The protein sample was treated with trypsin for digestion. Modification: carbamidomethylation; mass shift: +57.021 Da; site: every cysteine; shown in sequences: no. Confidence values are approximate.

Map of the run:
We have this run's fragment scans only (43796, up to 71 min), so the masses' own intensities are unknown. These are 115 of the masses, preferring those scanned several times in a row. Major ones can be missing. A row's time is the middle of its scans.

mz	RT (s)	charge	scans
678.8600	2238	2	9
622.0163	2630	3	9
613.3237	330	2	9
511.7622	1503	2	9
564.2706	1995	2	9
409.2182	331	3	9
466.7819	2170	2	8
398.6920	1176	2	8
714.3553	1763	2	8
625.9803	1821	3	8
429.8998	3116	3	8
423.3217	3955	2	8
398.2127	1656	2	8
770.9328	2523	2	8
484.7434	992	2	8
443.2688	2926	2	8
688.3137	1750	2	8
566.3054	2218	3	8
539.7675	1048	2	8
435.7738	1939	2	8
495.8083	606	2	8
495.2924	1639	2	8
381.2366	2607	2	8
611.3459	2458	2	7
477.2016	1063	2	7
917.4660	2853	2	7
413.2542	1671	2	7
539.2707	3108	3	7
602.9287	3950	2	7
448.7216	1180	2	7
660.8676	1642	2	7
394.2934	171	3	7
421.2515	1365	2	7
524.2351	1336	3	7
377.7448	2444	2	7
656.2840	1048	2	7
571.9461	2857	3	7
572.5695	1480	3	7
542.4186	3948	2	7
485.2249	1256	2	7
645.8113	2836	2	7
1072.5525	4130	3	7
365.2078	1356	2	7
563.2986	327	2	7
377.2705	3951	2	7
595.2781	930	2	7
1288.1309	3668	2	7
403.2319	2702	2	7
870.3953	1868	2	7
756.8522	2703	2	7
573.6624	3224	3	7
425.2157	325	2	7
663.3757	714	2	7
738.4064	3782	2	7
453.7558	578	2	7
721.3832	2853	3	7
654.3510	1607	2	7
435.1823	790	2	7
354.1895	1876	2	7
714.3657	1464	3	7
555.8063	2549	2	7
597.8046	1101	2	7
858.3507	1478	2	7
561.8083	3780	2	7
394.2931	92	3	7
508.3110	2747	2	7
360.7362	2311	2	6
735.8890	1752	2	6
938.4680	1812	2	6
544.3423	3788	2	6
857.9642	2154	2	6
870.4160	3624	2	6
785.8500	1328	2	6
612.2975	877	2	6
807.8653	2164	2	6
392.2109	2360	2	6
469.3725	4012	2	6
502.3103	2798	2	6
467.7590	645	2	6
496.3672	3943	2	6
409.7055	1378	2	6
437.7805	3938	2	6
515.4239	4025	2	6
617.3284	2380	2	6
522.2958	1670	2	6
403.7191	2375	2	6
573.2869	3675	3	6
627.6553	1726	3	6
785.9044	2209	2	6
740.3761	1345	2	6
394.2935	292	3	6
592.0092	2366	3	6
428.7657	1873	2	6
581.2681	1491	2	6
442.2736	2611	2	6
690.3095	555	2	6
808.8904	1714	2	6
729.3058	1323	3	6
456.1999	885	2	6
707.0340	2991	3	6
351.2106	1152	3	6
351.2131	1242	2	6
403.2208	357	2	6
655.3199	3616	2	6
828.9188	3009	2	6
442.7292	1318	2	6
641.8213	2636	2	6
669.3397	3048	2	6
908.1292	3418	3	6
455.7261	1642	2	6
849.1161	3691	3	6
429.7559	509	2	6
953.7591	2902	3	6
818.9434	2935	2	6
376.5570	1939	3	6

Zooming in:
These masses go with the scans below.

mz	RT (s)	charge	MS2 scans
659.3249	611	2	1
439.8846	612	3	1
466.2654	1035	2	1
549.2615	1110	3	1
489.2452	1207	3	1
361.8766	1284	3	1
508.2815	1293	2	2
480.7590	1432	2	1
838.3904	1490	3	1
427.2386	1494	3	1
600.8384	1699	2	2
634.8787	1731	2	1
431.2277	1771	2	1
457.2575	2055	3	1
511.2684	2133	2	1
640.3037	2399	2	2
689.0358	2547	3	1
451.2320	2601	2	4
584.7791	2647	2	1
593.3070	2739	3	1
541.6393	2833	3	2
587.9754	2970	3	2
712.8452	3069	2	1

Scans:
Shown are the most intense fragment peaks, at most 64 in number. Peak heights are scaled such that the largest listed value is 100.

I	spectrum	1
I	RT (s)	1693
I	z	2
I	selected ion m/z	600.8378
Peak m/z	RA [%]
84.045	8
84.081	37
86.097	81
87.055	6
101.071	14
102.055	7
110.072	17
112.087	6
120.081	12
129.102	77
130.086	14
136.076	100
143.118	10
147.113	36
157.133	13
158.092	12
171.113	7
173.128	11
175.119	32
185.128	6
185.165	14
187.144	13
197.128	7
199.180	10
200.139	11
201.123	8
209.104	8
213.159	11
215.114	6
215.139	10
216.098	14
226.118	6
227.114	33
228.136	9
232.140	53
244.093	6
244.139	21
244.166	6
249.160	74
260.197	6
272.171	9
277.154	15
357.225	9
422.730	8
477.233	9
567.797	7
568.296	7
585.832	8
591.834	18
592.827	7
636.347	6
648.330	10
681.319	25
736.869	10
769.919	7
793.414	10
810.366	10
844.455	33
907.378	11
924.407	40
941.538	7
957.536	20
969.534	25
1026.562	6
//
First choice: SRLPVSLSEGR [0.99]
Matched peaks: 175.12 y1 +R, 232.14 y2 +G, 648.33 y6, 844.46 y8 +PV, 422.73 y8(2+), 957.54 y9 +L, 244.14 b2 +SR, 357.23 b3 +L, 969.53 b9, 1026.56 b10 +G, 158.09 y1-17, 215.11 y2-17, 227.11 b2-17, 941.54 a9, 591.83 parent-18(2+), 84.05 E-18 immonium, 86.10 L/I immonium, 102.06 E immonium, 112.09 R-17 immonium

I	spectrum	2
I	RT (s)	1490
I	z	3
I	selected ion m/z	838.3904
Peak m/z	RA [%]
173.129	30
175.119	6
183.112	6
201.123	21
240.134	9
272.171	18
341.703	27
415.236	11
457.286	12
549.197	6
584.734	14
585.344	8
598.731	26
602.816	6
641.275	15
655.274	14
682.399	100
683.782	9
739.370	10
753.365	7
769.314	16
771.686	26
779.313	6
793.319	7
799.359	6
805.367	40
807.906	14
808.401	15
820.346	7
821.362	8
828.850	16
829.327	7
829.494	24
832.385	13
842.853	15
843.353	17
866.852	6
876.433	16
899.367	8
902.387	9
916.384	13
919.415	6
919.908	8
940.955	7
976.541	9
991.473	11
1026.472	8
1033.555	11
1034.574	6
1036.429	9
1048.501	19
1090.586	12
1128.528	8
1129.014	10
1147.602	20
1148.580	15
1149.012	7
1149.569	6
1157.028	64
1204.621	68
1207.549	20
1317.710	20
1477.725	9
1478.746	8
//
First choice: VTGCNTEHHCIGGGGFFPQGKPR [0.99]
Matched peaks: 175.12 y1 +R, 272.17 y2 +P, 457.29 y4 +GK, 585.34 y5 +Q, 682.40 y6 +P, 341.70 y6(2+), 415.24 y7(2+) +F, 976.54 y8 +F, 1033.56 y9 +G, 1090.59 y10 +G, 1147.60 y11 +G, 1204.62 y12 +G, 602.82 y12(2+), 1317.71 y13 +I, 1477.73 y14 +C, 739.37 y14(2+), 807.91 y15(2+) +H, 876.43 y16(2+) +H, 940.96 y17(2+) +E, 991.47 y18(2+) +T, 1048.50 y19(2+) +N, 1128.53 y20(2+) +C, 1157.03 y21(2+) +G, 771.69 y21(3+), 1207.55 y22(2+) +T, 805.37 y22(3+), 201.12 b2 +VT, 899.37 b8, 1036.43 b9 +H, 598.73 b10(2+) +C, 655.27 b11(2+) +I, 683.78 b12(2+) +G, 769.31 b15(2+) +GGG, 842.85 b16(2+) +F, 916.38 b17(2+) +F, 183.11 b2-18, 240.13 b3-18, 173.13 a2, 832.39 parent-18(3+), 808.40 y15(2+) M+1, 843.35 b16(2+) M+1

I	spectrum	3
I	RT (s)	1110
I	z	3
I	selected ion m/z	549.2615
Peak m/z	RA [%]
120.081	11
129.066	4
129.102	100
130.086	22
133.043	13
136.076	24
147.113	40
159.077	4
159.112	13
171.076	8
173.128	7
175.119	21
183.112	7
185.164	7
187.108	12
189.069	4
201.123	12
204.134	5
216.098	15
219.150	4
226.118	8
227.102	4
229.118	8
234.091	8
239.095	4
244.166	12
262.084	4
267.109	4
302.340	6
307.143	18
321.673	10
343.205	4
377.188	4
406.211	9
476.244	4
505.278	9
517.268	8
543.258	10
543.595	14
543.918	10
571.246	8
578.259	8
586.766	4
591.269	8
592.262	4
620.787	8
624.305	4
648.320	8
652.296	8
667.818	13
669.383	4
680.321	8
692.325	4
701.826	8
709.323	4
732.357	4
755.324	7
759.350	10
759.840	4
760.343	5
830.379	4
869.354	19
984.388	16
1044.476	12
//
First choice: KDVMQGTDEHVVCK [0.99]
Matched peaks: 147.11 y1 +K, 307.14 y2 +C, 406.21 y3 +V, 505.28 y4 +V, 321.67 y5(2+) +H, 1044.48 y9, 586.77 y10(2+) +Q, 652.30 y11(2+) +M, 701.83 y12(2+) +V, 571.25 b10(2+), 620.79 b11(2+) +V, 129.10 y1-18, 130.09 y1-17, 377.19 y6-18(2+), 578.26 y10-17(2+), 226.12 b2-18, 227.10 b2-17, 543.26 parent-18(3+), 133.04 C(cam) immonium, 543.60 parent-18(3+) M+1

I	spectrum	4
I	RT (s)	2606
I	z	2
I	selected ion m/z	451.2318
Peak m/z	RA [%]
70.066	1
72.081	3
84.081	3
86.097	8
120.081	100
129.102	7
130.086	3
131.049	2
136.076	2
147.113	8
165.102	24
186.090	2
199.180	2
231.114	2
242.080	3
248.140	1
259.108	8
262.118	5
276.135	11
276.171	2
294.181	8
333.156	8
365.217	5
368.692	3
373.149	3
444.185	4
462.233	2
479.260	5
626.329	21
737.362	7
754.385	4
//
First choice: FQFNAFK [0.99]
Matched peaks: 147.11 y1 +K, 294.18 y2 +F, 365.22 y3 +A, 479.26 y4 +N, 626.33 y5 +F, 754.39 y6 +Q, 276.14 b2 +FQ, 129.10 y1-18, 130.09 y1-17, 276.17 y2-18, 462.23 y4-17, 737.36 y6-17, 259.11 b2-17, 248.14 a2, 262.12 FN internal, 333.16 FNA internal, 84.08 K-17 immonium, 120.08 F immonium

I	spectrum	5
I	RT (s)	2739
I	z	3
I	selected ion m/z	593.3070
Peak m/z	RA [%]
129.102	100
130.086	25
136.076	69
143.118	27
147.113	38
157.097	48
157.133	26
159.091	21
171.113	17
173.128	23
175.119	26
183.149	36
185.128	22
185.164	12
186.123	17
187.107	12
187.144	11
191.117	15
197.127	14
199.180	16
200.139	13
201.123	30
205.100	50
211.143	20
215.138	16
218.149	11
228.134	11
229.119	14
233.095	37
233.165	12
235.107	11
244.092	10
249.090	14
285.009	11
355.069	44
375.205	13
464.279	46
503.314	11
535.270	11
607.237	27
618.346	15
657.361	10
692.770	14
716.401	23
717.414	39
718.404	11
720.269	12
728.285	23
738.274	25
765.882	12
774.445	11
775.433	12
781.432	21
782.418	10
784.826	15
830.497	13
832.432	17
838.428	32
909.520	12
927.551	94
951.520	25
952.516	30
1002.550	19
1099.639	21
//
First choice: M(ox)TTEQMLPIVDKLDK [0.85]; alternatively MTTEQM(ox)LPIVDKLDK [0.15]
Matched peaks, assuming the first: 147.11 y1 +K, 503.31 y4 +KLD, 618.35 y5 +D, 717.41 y6 +V, 830.50 y7 +I, 927.55 y8 +P, 464.28 y8(2+), 249.09 b2 +M(ox)T, 607.24 b5 +TEQ, 738.27 b6 +M, 129.10 y1-18, 130.09 y1-17, 720.27 b6-18

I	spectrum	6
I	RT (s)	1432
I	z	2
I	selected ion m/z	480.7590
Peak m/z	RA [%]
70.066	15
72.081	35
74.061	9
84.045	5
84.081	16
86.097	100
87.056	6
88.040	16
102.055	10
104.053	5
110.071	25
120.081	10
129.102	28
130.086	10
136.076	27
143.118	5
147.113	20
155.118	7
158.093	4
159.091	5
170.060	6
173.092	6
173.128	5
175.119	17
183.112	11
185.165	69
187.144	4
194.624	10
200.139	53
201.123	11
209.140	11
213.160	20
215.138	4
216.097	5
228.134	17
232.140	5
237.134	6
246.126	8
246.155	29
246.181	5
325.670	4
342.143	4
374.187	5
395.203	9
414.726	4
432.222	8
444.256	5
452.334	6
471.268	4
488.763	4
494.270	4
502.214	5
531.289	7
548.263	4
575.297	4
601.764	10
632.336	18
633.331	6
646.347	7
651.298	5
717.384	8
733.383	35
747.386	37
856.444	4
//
First choice: NLTTVADAR [0.90]
Matched peaks: 175.12 y1 +R, 246.16 y2 +A, 432.22 y4 +AD, 531.29 y5 +V, 632.34 y6 +T, 733.38 y7 +T, 228.13 b2 +NL, 158.09 y1-17, 414.73 y8-18(2+), 87.06 a1, 200.14 a2, 72.08 V immonium, 74.06 T immonium, 86.10 L/I immonium, 88.04 D immonium

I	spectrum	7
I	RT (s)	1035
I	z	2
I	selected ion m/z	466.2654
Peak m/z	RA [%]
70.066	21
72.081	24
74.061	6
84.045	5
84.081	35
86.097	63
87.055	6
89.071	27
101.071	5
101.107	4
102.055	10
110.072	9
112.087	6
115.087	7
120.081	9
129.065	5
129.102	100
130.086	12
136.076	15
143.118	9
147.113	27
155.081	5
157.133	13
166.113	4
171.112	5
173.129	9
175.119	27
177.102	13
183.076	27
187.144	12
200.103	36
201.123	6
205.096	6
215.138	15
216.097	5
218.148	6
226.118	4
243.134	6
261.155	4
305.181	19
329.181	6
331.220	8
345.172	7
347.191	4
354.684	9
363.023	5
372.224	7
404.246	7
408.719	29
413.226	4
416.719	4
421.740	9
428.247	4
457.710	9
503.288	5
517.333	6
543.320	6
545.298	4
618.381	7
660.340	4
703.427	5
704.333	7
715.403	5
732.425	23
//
First choice: AQNTLVSAK [0.99]
Matched peaks: 147.11 y1 +K, 218.15 y2 +A, 305.18 y3 +S, 404.25 y4 +V, 517.33 y5 +L, 618.38 y6 +T, 732.43 y7 +N, 200.10 b2 +AQ, 129.10 y1-18, 130.09 y1-17, 201.12 y2-17, 715.40 y7-17, 421.74 y8-18(2+), 183.08 b2-17, 329.18 NTL internal, 428.25 NTLV internal, 72.08 V immonium, 74.06 T immonium, 84.05 Q-17 immonium, 84.08 K-17 immonium, 86.10 L/I immonium, 87.06 N immonium, 101.07 Q immonium, 101.11 K immonium

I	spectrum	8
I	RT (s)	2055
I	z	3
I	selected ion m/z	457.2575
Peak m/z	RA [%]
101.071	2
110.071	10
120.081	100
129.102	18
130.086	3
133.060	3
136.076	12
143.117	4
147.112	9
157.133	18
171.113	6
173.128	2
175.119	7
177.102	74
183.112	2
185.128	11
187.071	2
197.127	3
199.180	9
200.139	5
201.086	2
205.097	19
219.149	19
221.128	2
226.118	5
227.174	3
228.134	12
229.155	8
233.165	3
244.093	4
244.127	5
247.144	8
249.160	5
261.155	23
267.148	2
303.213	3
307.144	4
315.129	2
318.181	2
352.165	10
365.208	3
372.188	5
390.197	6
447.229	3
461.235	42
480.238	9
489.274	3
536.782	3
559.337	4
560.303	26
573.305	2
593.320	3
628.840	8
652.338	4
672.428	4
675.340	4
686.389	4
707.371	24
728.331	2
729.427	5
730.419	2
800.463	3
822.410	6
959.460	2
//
First choice: IALLHFADGEKR [0.98]
Matched peaks: 175.12 y1 +R, 303.21 y2 +K, 489.27 y4 +GE, 675.34 y6 +AD, 822.41 y7 +F, 959.46 y8 +H, 480.24 y8(2+), 536.78 y9(2+) +L, 593.32 y10(2+) +L, 628.84 y11(2+) +A, 185.13 b2 +IA, 157.13 a2, 244.09 ADG internal, 110.07 H immonium, 120.08 F immonium

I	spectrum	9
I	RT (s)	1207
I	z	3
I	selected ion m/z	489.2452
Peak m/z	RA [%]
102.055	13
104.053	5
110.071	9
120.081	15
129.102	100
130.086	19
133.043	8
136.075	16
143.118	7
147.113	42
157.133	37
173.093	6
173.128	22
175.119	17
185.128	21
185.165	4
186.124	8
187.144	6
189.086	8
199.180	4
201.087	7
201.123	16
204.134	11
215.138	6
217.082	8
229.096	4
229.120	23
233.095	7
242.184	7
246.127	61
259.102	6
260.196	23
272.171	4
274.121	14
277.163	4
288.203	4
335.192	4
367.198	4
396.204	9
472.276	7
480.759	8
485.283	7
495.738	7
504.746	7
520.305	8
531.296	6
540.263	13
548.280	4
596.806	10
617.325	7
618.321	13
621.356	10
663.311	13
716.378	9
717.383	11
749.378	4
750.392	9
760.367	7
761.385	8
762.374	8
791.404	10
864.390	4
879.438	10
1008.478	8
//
First choice: CIIAEEETGKTSK [0.99]
Matched peaks: 147.11 y1 +K, 335.19 y3 +TS, 520.31 y5 +GK, 621.36 y6 +T, 750.39 y7 +E, 879.44 y8 +E, 1008.48 y9 +E, 504.75 y9(2+), 540.26 y10(2+) +A, 596.81 y11(2+) +I, 274.12 b2 +CI, 129.10 y1-18, 130.09 y1-17, 495.74 y9-18(2+), 133.04 a1, 246.13 a2, 102.06 E immonium

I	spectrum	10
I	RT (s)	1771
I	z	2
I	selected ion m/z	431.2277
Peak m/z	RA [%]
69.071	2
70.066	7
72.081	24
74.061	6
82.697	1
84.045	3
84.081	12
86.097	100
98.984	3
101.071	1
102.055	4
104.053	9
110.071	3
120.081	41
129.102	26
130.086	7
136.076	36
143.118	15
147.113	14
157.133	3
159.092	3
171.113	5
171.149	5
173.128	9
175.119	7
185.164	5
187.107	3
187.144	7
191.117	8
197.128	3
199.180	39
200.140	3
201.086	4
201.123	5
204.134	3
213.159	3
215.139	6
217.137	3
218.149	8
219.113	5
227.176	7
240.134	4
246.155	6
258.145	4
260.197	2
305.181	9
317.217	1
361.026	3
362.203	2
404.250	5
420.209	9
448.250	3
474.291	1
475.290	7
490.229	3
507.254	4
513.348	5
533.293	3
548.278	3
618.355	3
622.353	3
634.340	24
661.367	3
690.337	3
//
First choice: GLSLEDAR as its M+1 isotope [0.35]; alternatively none of these [0.65]
Matched peaks: 175.12 y1 +R, 246.16 y2 +A, 490.23 y4 +ED, 690.34 y6 +SL, 171.11 b2 +GL, 258.15 b3 +S, 240.13 b3-18, 143.12 a2, 84.05 E-18 immonium, 86.10 L/I immonium, 102.06 E immonium

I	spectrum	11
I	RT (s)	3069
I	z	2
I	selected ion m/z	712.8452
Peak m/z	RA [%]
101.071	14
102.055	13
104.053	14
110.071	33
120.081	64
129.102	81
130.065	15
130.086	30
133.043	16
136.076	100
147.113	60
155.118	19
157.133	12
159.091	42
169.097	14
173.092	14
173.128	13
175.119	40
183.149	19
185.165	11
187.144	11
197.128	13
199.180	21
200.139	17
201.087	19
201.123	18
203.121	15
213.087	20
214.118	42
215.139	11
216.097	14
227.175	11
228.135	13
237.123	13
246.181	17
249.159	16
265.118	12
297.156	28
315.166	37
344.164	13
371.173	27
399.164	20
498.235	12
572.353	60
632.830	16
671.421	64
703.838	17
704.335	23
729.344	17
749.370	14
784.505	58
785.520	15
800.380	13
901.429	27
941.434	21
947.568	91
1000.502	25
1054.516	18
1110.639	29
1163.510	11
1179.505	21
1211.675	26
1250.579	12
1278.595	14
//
First choice: CPLLVDSEGWVK + a sodium ion in place of a proton (+21.982 Da) (site open) [0.40]; alternatively none of these [0.60]
Matched peaks: 147.11 y1 +K, 246.18 y2 +V, 941.43 y8, 1054.52 y9 +L, 632.83 y11(2+) +PL, 371.17 b3 +CPL, 1179.51 b10, 129.10 y1-18, 130.09 y1-17, 133.04 a1, 703.84 parent-18(2+), 704.34 parent-17(2+), 102.06 E immonium, 159.09 W immonium

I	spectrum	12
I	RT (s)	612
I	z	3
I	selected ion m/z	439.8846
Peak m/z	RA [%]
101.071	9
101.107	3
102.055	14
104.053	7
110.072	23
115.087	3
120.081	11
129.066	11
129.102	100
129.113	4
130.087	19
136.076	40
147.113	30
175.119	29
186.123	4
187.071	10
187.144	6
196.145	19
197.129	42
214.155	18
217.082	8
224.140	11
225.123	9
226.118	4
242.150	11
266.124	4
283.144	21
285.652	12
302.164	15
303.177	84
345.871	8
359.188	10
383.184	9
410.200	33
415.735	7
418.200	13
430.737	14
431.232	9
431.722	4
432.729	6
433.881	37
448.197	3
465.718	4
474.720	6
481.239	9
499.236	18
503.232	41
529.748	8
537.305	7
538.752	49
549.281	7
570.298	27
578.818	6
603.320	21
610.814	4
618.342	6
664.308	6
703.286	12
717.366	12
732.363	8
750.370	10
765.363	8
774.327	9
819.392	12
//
First choice: QLAGESEGKDQR [0.99]
Matched peaks: 175.12 y1 +R, 303.18 y2 +Q, 418.20 y3 +D, 603.32 y5 +GK, 302.16 y5(2+), 732.36 y6 +E, 819.39 y7 +S, 410.20 y7(2+), 474.72 y8(2+) +E, 503.23 y9(2+) +G, 538.75 y10(2+) +A, 242.15 b2 +QL, 465.72 y8-18(2+), 529.75 y10-18(2+), 224.14 b2-18, 225.12 b2-17, 481.24 b5-18, 499.24 b10-18(2+), 101.07 a1, 214.16 a2, 433.88 parent-18(3+), 129.07 AG internal, 186.12 GK internal, 187.07 GE internal, 217.08 ES internal, 101.11 K immonium, 102.06 E immonium, 129.11 R immonium

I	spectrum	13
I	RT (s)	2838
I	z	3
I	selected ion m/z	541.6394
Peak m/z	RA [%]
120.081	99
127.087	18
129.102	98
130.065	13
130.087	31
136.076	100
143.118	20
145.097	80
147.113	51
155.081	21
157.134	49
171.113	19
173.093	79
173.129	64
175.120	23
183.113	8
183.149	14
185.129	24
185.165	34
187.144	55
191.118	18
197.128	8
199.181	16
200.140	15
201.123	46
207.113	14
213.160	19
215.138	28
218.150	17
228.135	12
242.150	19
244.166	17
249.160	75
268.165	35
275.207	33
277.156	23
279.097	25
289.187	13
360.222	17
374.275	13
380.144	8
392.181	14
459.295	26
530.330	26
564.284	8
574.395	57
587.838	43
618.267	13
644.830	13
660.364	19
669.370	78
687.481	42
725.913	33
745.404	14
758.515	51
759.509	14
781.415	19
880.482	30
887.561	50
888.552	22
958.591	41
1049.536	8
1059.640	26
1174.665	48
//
First choice: ATLYDTAEAISLVKK [0.99]
Matched peaks: 147.11 y1 +K, 275.21 y2 +K, 374.28 y3 +V, 574.40 y5 +SL, 687.48 y6 +I, 758.52 y7 +A, 887.56 y8 +E, 958.59 y9 +A, 1059.64 y10 +T, 530.33 y10(2+), 1174.67 y11 +D, 587.84 y11(2+), 669.37 y12(2+) +Y, 725.91 y13(2+) +L, 173.09 b2 +AT, 129.10 y1-18, 130.09 y1-17, 660.36 y12-18(2+), 155.08 b2-18, 268.17 b3-18, 145.10 a2, 157.13 AI-28 internal, 173.13 IS-28 internal, 183.11 IS-18 internal, 185.13 AI internal, 185.17 LV-28 internal, 187.14 TL-28 internal, 197.13 TL-18 internal, 201.12 IS internal, 213.16 LV internal, 215.14 TL internal, 249.16 LY-28 internal, 277.16 LY internal, 279.10 YD internal, 380.14 YDT internal, 392.18 LYD internal, 136.08 Y immonium

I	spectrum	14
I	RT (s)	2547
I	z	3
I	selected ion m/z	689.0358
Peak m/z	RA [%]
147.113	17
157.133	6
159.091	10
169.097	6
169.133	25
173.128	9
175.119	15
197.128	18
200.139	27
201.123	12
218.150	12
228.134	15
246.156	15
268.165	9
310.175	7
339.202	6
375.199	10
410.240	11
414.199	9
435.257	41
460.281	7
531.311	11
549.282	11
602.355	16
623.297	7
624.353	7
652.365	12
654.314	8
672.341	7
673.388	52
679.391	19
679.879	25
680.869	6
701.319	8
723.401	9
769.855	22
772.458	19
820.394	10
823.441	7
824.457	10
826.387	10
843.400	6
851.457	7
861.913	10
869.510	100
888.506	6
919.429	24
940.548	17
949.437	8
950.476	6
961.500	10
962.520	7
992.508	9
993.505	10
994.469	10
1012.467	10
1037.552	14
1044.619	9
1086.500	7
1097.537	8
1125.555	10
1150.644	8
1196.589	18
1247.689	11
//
First choice: VKNGPNEGESLAPVAAALEAK [0.99]
Matched peaks: 147.11 y1 +K, 218.15 y2 +A, 460.28 y4 +LE, 531.31 y5 +A, 602.36 y6 +A, 673.39 y7 +A, 772.46 y8 +V, 869.51 y9 +P, 435.26 y9(2+), 940.55 y10 +A, 1012.47 b10, 1125.56 b11 +L, 1196.59 b12 +A, 200.14 y2-18, 201.12 y2-17, 994.47 b10-18, 169.10 AP internal, 169.13 PV-28 internal, 197.13 PV internal, 268.17 APV internal, 339.20 APVA internal, 410.24 PVAAA internal

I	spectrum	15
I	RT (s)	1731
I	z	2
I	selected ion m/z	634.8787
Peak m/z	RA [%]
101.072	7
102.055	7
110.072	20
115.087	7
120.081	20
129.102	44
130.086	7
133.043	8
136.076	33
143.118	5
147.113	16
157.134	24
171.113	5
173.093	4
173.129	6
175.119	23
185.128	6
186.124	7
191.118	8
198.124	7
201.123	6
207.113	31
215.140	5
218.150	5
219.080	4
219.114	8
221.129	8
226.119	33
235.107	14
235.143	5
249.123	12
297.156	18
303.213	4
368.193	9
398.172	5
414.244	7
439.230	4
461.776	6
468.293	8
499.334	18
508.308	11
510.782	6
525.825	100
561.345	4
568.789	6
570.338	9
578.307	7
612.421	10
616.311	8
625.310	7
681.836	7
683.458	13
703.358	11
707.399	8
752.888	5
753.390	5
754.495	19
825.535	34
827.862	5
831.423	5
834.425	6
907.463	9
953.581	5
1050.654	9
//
First choice: FAPQAAALPVRK [0.99]
Matched peaks: 147.11 y1 +K, 303.21 y2 +R, 499.33 y4 +PV, 612.42 y5 +L, 683.46 y6 +A, 754.50 y7 +A, 825.54 y8 +A, 953.58 y9 +Q, 1050.65 y10 +P, 525.83 y10(2+), 561.35 y11(2+) +A, 219.11 b2 +FA, 129.10 y1-18, 130.09 y1-17, 753.39 b8-17, 191.12 a2, 297.16 APQ internal, 368.19 APQA internal, 439.23 PQAAA internal, 101.07 Q immonium, 120.08 F immonium

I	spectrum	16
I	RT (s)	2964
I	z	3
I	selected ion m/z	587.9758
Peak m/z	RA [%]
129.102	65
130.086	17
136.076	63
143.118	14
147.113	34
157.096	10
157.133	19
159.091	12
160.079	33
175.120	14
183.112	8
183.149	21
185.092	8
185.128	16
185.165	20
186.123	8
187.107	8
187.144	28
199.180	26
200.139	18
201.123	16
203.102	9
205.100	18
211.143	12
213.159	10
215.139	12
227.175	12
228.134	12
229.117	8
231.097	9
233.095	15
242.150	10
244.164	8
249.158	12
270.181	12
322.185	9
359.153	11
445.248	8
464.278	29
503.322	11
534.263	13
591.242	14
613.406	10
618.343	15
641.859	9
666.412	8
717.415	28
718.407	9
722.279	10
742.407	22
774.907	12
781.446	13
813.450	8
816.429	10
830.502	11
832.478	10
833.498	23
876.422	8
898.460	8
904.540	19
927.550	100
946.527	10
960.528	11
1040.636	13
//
Relative to scan 5, the neutral mass is about 15.99 Da lighter. The peaks in common include that scan's y1, y4, y5, y6, y7, y8 and y8(2+). Moved by the same mass: that scan's b2 to 233.10, b5 to 591.24, b6 to 722.28.
First choice: MTTEQMLPIVDKLDK [0.99]
Matched peaks: 147.11 y1 +K, 503.32 y4 +KLD, 618.34 y5 +D, 717.42 y6 +V, 830.50 y7 +I, 927.55 y8 +P, 464.28 y8(2+), 1040.64 y9 +L, 233.10 b2 +MT, 591.24 b5 +TEQ, 722.28 b6 +M, 129.10 y1-18, 130.09 y1-17, 641.86 y11-17(2+), 205.10 a2, 359.15 TEQ internal

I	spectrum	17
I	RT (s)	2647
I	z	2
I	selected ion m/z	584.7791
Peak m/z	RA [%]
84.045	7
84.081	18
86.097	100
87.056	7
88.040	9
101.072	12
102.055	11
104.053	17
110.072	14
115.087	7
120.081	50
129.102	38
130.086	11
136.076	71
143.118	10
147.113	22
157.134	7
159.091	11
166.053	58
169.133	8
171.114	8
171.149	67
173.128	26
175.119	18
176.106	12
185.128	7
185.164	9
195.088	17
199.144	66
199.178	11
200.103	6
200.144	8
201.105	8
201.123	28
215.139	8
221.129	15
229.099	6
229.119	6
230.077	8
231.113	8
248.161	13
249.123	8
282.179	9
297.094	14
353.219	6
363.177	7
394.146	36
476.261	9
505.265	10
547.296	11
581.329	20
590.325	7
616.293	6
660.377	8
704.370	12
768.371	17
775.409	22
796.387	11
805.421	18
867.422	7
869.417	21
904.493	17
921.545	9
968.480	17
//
First choice: GHPALALDPMM(ox) [0.98]
Matched peaks: 166.05 y1 +M(ox), 297.09 y2 +M, 394.15 y3 +P, 195.09 b2 +GH, 363.18 b4 +PA, 476.26 b5 +L, 547.30 b6 +A, 660.38 b7 +L, 775.41 b8 +D, 102.06 y1-64, 282.18 PAL internal, 353.22 PALA internal, 581.33 PALALD internal, 86.10 L/I immonium, 88.04 D immonium, 104.05 M immonium, 110.07 H immonium

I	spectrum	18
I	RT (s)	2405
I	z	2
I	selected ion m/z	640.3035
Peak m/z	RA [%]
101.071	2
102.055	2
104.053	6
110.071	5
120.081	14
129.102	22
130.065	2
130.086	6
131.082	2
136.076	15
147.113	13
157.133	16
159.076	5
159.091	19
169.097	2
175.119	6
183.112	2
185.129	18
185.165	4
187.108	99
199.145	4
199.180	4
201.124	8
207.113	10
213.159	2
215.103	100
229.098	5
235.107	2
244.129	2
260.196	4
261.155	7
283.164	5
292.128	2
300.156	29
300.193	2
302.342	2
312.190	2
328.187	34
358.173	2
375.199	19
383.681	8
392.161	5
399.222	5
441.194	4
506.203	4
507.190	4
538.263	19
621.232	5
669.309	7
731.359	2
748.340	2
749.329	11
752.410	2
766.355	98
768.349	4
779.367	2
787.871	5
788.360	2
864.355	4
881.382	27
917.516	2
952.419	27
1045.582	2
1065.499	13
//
First choice: DVLADPMYNNK [0.99]
Matched peaks: 147.11 y1 +K, 261.16 y2 +N, 375.20 y3 +N, 538.26 y4 +Y, 766.36 y6 +PM, 383.68 y6(2+), 881.38 y7 +D, 441.19 y7(2+), 952.42 y8 +A, 1065.50 y9 +L, 215.10 b2 +DV, 328.19 b3 +L, 399.22 b4 +A, 129.10 y1-18, 130.09 y1-17, 244.13 y2-17, 358.17 y3-17, 749.33 y6-17, 864.36 y7-17, 187.11 a2, 300.19 a3, 157.13 LA-28 internal, 185.13 LA internal, 185.17 VL-28 internal, 213.16 VL internal, 300.16 LAD internal, 392.16 PMY internal, 506.20 PMYN internal, 507.19 DPMY internal, 104.05 M immonium, 136.08 Y immonium

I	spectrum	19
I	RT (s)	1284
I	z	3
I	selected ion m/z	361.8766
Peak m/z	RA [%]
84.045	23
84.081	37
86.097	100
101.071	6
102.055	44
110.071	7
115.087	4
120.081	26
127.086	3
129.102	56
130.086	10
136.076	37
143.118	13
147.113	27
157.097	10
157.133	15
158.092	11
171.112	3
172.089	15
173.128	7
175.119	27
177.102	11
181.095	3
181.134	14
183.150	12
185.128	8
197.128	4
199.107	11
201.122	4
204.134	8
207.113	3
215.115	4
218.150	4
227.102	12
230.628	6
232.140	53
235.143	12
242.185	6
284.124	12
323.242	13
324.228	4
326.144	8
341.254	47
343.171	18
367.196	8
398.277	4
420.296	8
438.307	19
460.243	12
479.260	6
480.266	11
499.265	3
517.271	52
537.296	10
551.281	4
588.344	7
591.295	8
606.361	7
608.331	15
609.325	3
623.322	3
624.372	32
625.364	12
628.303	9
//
First choice: KLVPEGVEGR [0.99]
Matched peaks: 175.12 y1 +R, 232.14 y2 +G, 181.10 y3(2+) +E, 460.24 y4 +V, 230.63 y4(2+), 517.27 y5 +G, 242.19 b2 +KL, 341.25 b3 +V, 438.31 b4 +P, 624.37 b6 +EG, 158.09 y1-17, 215.12 y2-17, 343.17 y3-18, 172.09 y3-18(2+), 499.27 y5-18, 628.30 y6-18, 323.24 b3-18, 324.23 b3-17, 420.30 b4-18, 606.36 b6-18, 129.10 GV-28 internal, 157.10 GV internal, 197.13 VP internal, 199.11 PE-28 internal, 227.10 PE internal, 284.12 PEG internal, 84.05 E-18 immonium, 84.08 K-17 immonium, 86.10 L/I immonium, 102.06 E immonium

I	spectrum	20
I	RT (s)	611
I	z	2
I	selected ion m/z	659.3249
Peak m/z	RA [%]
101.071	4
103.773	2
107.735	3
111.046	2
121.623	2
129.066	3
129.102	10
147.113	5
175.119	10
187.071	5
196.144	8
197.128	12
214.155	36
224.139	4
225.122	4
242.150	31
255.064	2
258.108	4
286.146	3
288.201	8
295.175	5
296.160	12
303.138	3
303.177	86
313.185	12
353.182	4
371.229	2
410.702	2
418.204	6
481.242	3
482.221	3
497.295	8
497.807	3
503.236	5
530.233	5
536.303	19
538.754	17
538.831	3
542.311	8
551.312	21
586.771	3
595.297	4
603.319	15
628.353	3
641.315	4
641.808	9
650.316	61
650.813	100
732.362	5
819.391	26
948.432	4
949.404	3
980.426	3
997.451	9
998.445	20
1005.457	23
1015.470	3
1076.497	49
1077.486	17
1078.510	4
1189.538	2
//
Same neutral mass as scan 12, at another charge and at about the same time. Recurring here: scan 12's y1, y2, y3, y5, y6, y7, y9(2+) and y10(2+).
First choice: QLAGESEGKDQR [0.99]
Matched peaks: 175.12 y1 +R, 303.18 y2 +Q, 418.20 y3 +D, 603.32 y5 +GK, 732.36 y6 +E, 819.39 y7 +S, 948.43 y8 +E, 1005.46 y9 +G, 503.24 y9(2+), 1076.50 y10 +A, 538.75 y10(2+), 595.30 y11(2+) +L, 242.15 b2 +QL, 313.19 b3 +A, 1015.47 b10, 530.23 y10-17(2+), 224.14 b2-18, 225.12 b2-17, 295.18 b3-18, 296.16 b3-17, 353.18 b4-17, 481.24 b5-18, 482.22 b5-17, 997.45 b10-18, 998.45 b10-17, 101.07 a1, 214.16 a2, 650.32 parent-18(2+), 650.81 parent-17(2+), 129.07 AG internal, 187.07 GE internal, 258.11 AGE internal

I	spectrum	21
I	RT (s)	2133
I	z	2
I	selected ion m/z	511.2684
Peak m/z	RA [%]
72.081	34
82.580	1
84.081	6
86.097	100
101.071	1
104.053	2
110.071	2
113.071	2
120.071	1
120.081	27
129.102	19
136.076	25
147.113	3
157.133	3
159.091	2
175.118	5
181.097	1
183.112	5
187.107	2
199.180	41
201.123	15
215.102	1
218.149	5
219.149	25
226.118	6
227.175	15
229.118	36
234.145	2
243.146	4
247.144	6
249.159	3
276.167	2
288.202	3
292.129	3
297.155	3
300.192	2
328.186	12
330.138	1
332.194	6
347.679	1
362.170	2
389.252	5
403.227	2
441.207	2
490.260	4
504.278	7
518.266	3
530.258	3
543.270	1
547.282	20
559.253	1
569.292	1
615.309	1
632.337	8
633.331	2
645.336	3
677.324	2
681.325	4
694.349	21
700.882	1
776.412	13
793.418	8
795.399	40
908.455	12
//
First choice: IDVFGSANKA [0.99]
Matched peaks: 218.15 y2 +KA, 332.19 y3 +N, 403.23 y4 +A, 490.26 y5 +S, 547.28 y6 +G, 694.35 y7 +F, 347.68 y7(2+), 793.42 y8 +V, 229.12 b2 +ID, 328.19 b3 +V, 530.26 y6-17, 677.32 y7-17, 201.12 a2, 300.19 a3, 187.11 DV-28 internal, 215.10 DV internal, 219.15 VF-28 internal, 243.15 NK internal, 247.14 VF internal, 292.13 FGS internal, 330.14 GSAN internal, 362.17 DVF internal, 72.08 V immonium, 84.08 K-17 immonium, 86.10 L/I immonium, 120.08 F immonium

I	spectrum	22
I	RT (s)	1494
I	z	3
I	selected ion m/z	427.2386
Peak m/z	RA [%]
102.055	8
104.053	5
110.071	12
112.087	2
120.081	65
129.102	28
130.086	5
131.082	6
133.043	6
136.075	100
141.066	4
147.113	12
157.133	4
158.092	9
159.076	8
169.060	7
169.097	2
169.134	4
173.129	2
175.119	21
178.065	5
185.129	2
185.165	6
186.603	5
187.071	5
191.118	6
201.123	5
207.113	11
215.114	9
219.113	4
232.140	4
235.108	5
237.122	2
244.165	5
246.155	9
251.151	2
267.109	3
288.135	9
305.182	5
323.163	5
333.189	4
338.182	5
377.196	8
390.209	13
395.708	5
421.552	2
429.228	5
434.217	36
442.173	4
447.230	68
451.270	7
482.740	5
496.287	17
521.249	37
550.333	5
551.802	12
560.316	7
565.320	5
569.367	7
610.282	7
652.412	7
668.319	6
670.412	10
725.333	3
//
First choice: KIIVDTYGGTGR [0.99]
Matched peaks: 175.12 y1 +R, 232.14 y2 +G, 333.19 y3 +T, 390.21 y4 +G, 447.23 y5 +G, 569.37 b5, 670.41 b6 +T, 158.09 y1-17, 215.11 y2-17, 186.60 y4-18(2+), 169.13 b3-18(2+), 112.09 R-17 immonium, 136.08 Y immonium

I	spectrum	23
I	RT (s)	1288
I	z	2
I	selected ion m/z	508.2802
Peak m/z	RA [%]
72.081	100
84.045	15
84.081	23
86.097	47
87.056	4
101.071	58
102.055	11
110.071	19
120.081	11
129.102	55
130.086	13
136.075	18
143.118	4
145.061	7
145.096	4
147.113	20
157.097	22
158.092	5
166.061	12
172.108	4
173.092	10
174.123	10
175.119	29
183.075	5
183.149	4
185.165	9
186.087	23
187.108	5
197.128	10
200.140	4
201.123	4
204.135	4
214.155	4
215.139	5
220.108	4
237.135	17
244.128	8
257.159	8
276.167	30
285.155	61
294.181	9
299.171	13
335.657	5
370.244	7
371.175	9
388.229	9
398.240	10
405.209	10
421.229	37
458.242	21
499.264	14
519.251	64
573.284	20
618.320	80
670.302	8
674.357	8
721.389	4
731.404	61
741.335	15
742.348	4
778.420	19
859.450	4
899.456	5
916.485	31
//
First choice: VGQLVNETR [0.99]
Matched peaks: 175.12 y1 +R, 276.17 y2 +T, 405.21 y3 +E, 519.25 y4 +N, 618.32 y5 +V, 731.40 y6 +L, 916.49 y8 +GQ, 157.10 b2 +VG, 285.16 b3 +Q, 398.24 b4 +L, 158.09 y1-17, 421.23 y7-18(2+), 899.46 y8-17, 129.10 a2, 257.16 a3, 370.24 a4, 186.09 GQ internal, 299.17 GQL internal, 72.08 V immonium, 84.05 E-18 immonium, 86.10 L/I immonium, 87.06 N immonium, 101.07 Q immonium, 102.06 E immonium

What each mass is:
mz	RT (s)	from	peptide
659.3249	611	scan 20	QLAGESEGKDQR
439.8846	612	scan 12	QLAGESEGKDQR
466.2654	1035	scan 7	AQNTLVSAK
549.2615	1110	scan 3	KDVMQGTDEHVVCK
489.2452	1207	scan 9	CIIAEEETGKTSK
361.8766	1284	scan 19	KLVPEGVEGR
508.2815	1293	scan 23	VGQLVNETR
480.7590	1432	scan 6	NLTTVADAR
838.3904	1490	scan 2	VTGCNTEHHCIGGGGFFPQGKPR
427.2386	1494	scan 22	KIIVDTYGGTGR
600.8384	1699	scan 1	SRLPVSLSEGR
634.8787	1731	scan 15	FAPQAAALPVRK
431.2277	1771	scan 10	GLSLEDAR as its M+1 isotope (only a guess)
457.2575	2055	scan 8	IALLHFADGEKR
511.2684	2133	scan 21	IDVFGSANKA
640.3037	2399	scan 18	DVLADPMYNNK
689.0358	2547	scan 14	VKNGPNEGESLAPVAAALEAK
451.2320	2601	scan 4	FQFNAFK
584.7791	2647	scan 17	GHPALALDPMM(ox)
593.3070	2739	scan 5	M(ox)TTEQMLPIVDKLDK (site uncertain)
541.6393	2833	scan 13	ATLYDTAEAISLVKK
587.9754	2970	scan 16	MTTEQMLPIVDKLDK
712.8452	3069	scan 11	CPLLVDSEGWVK + a sodium ion in place of a proton (+21.982 Da) (site open) (only a guess)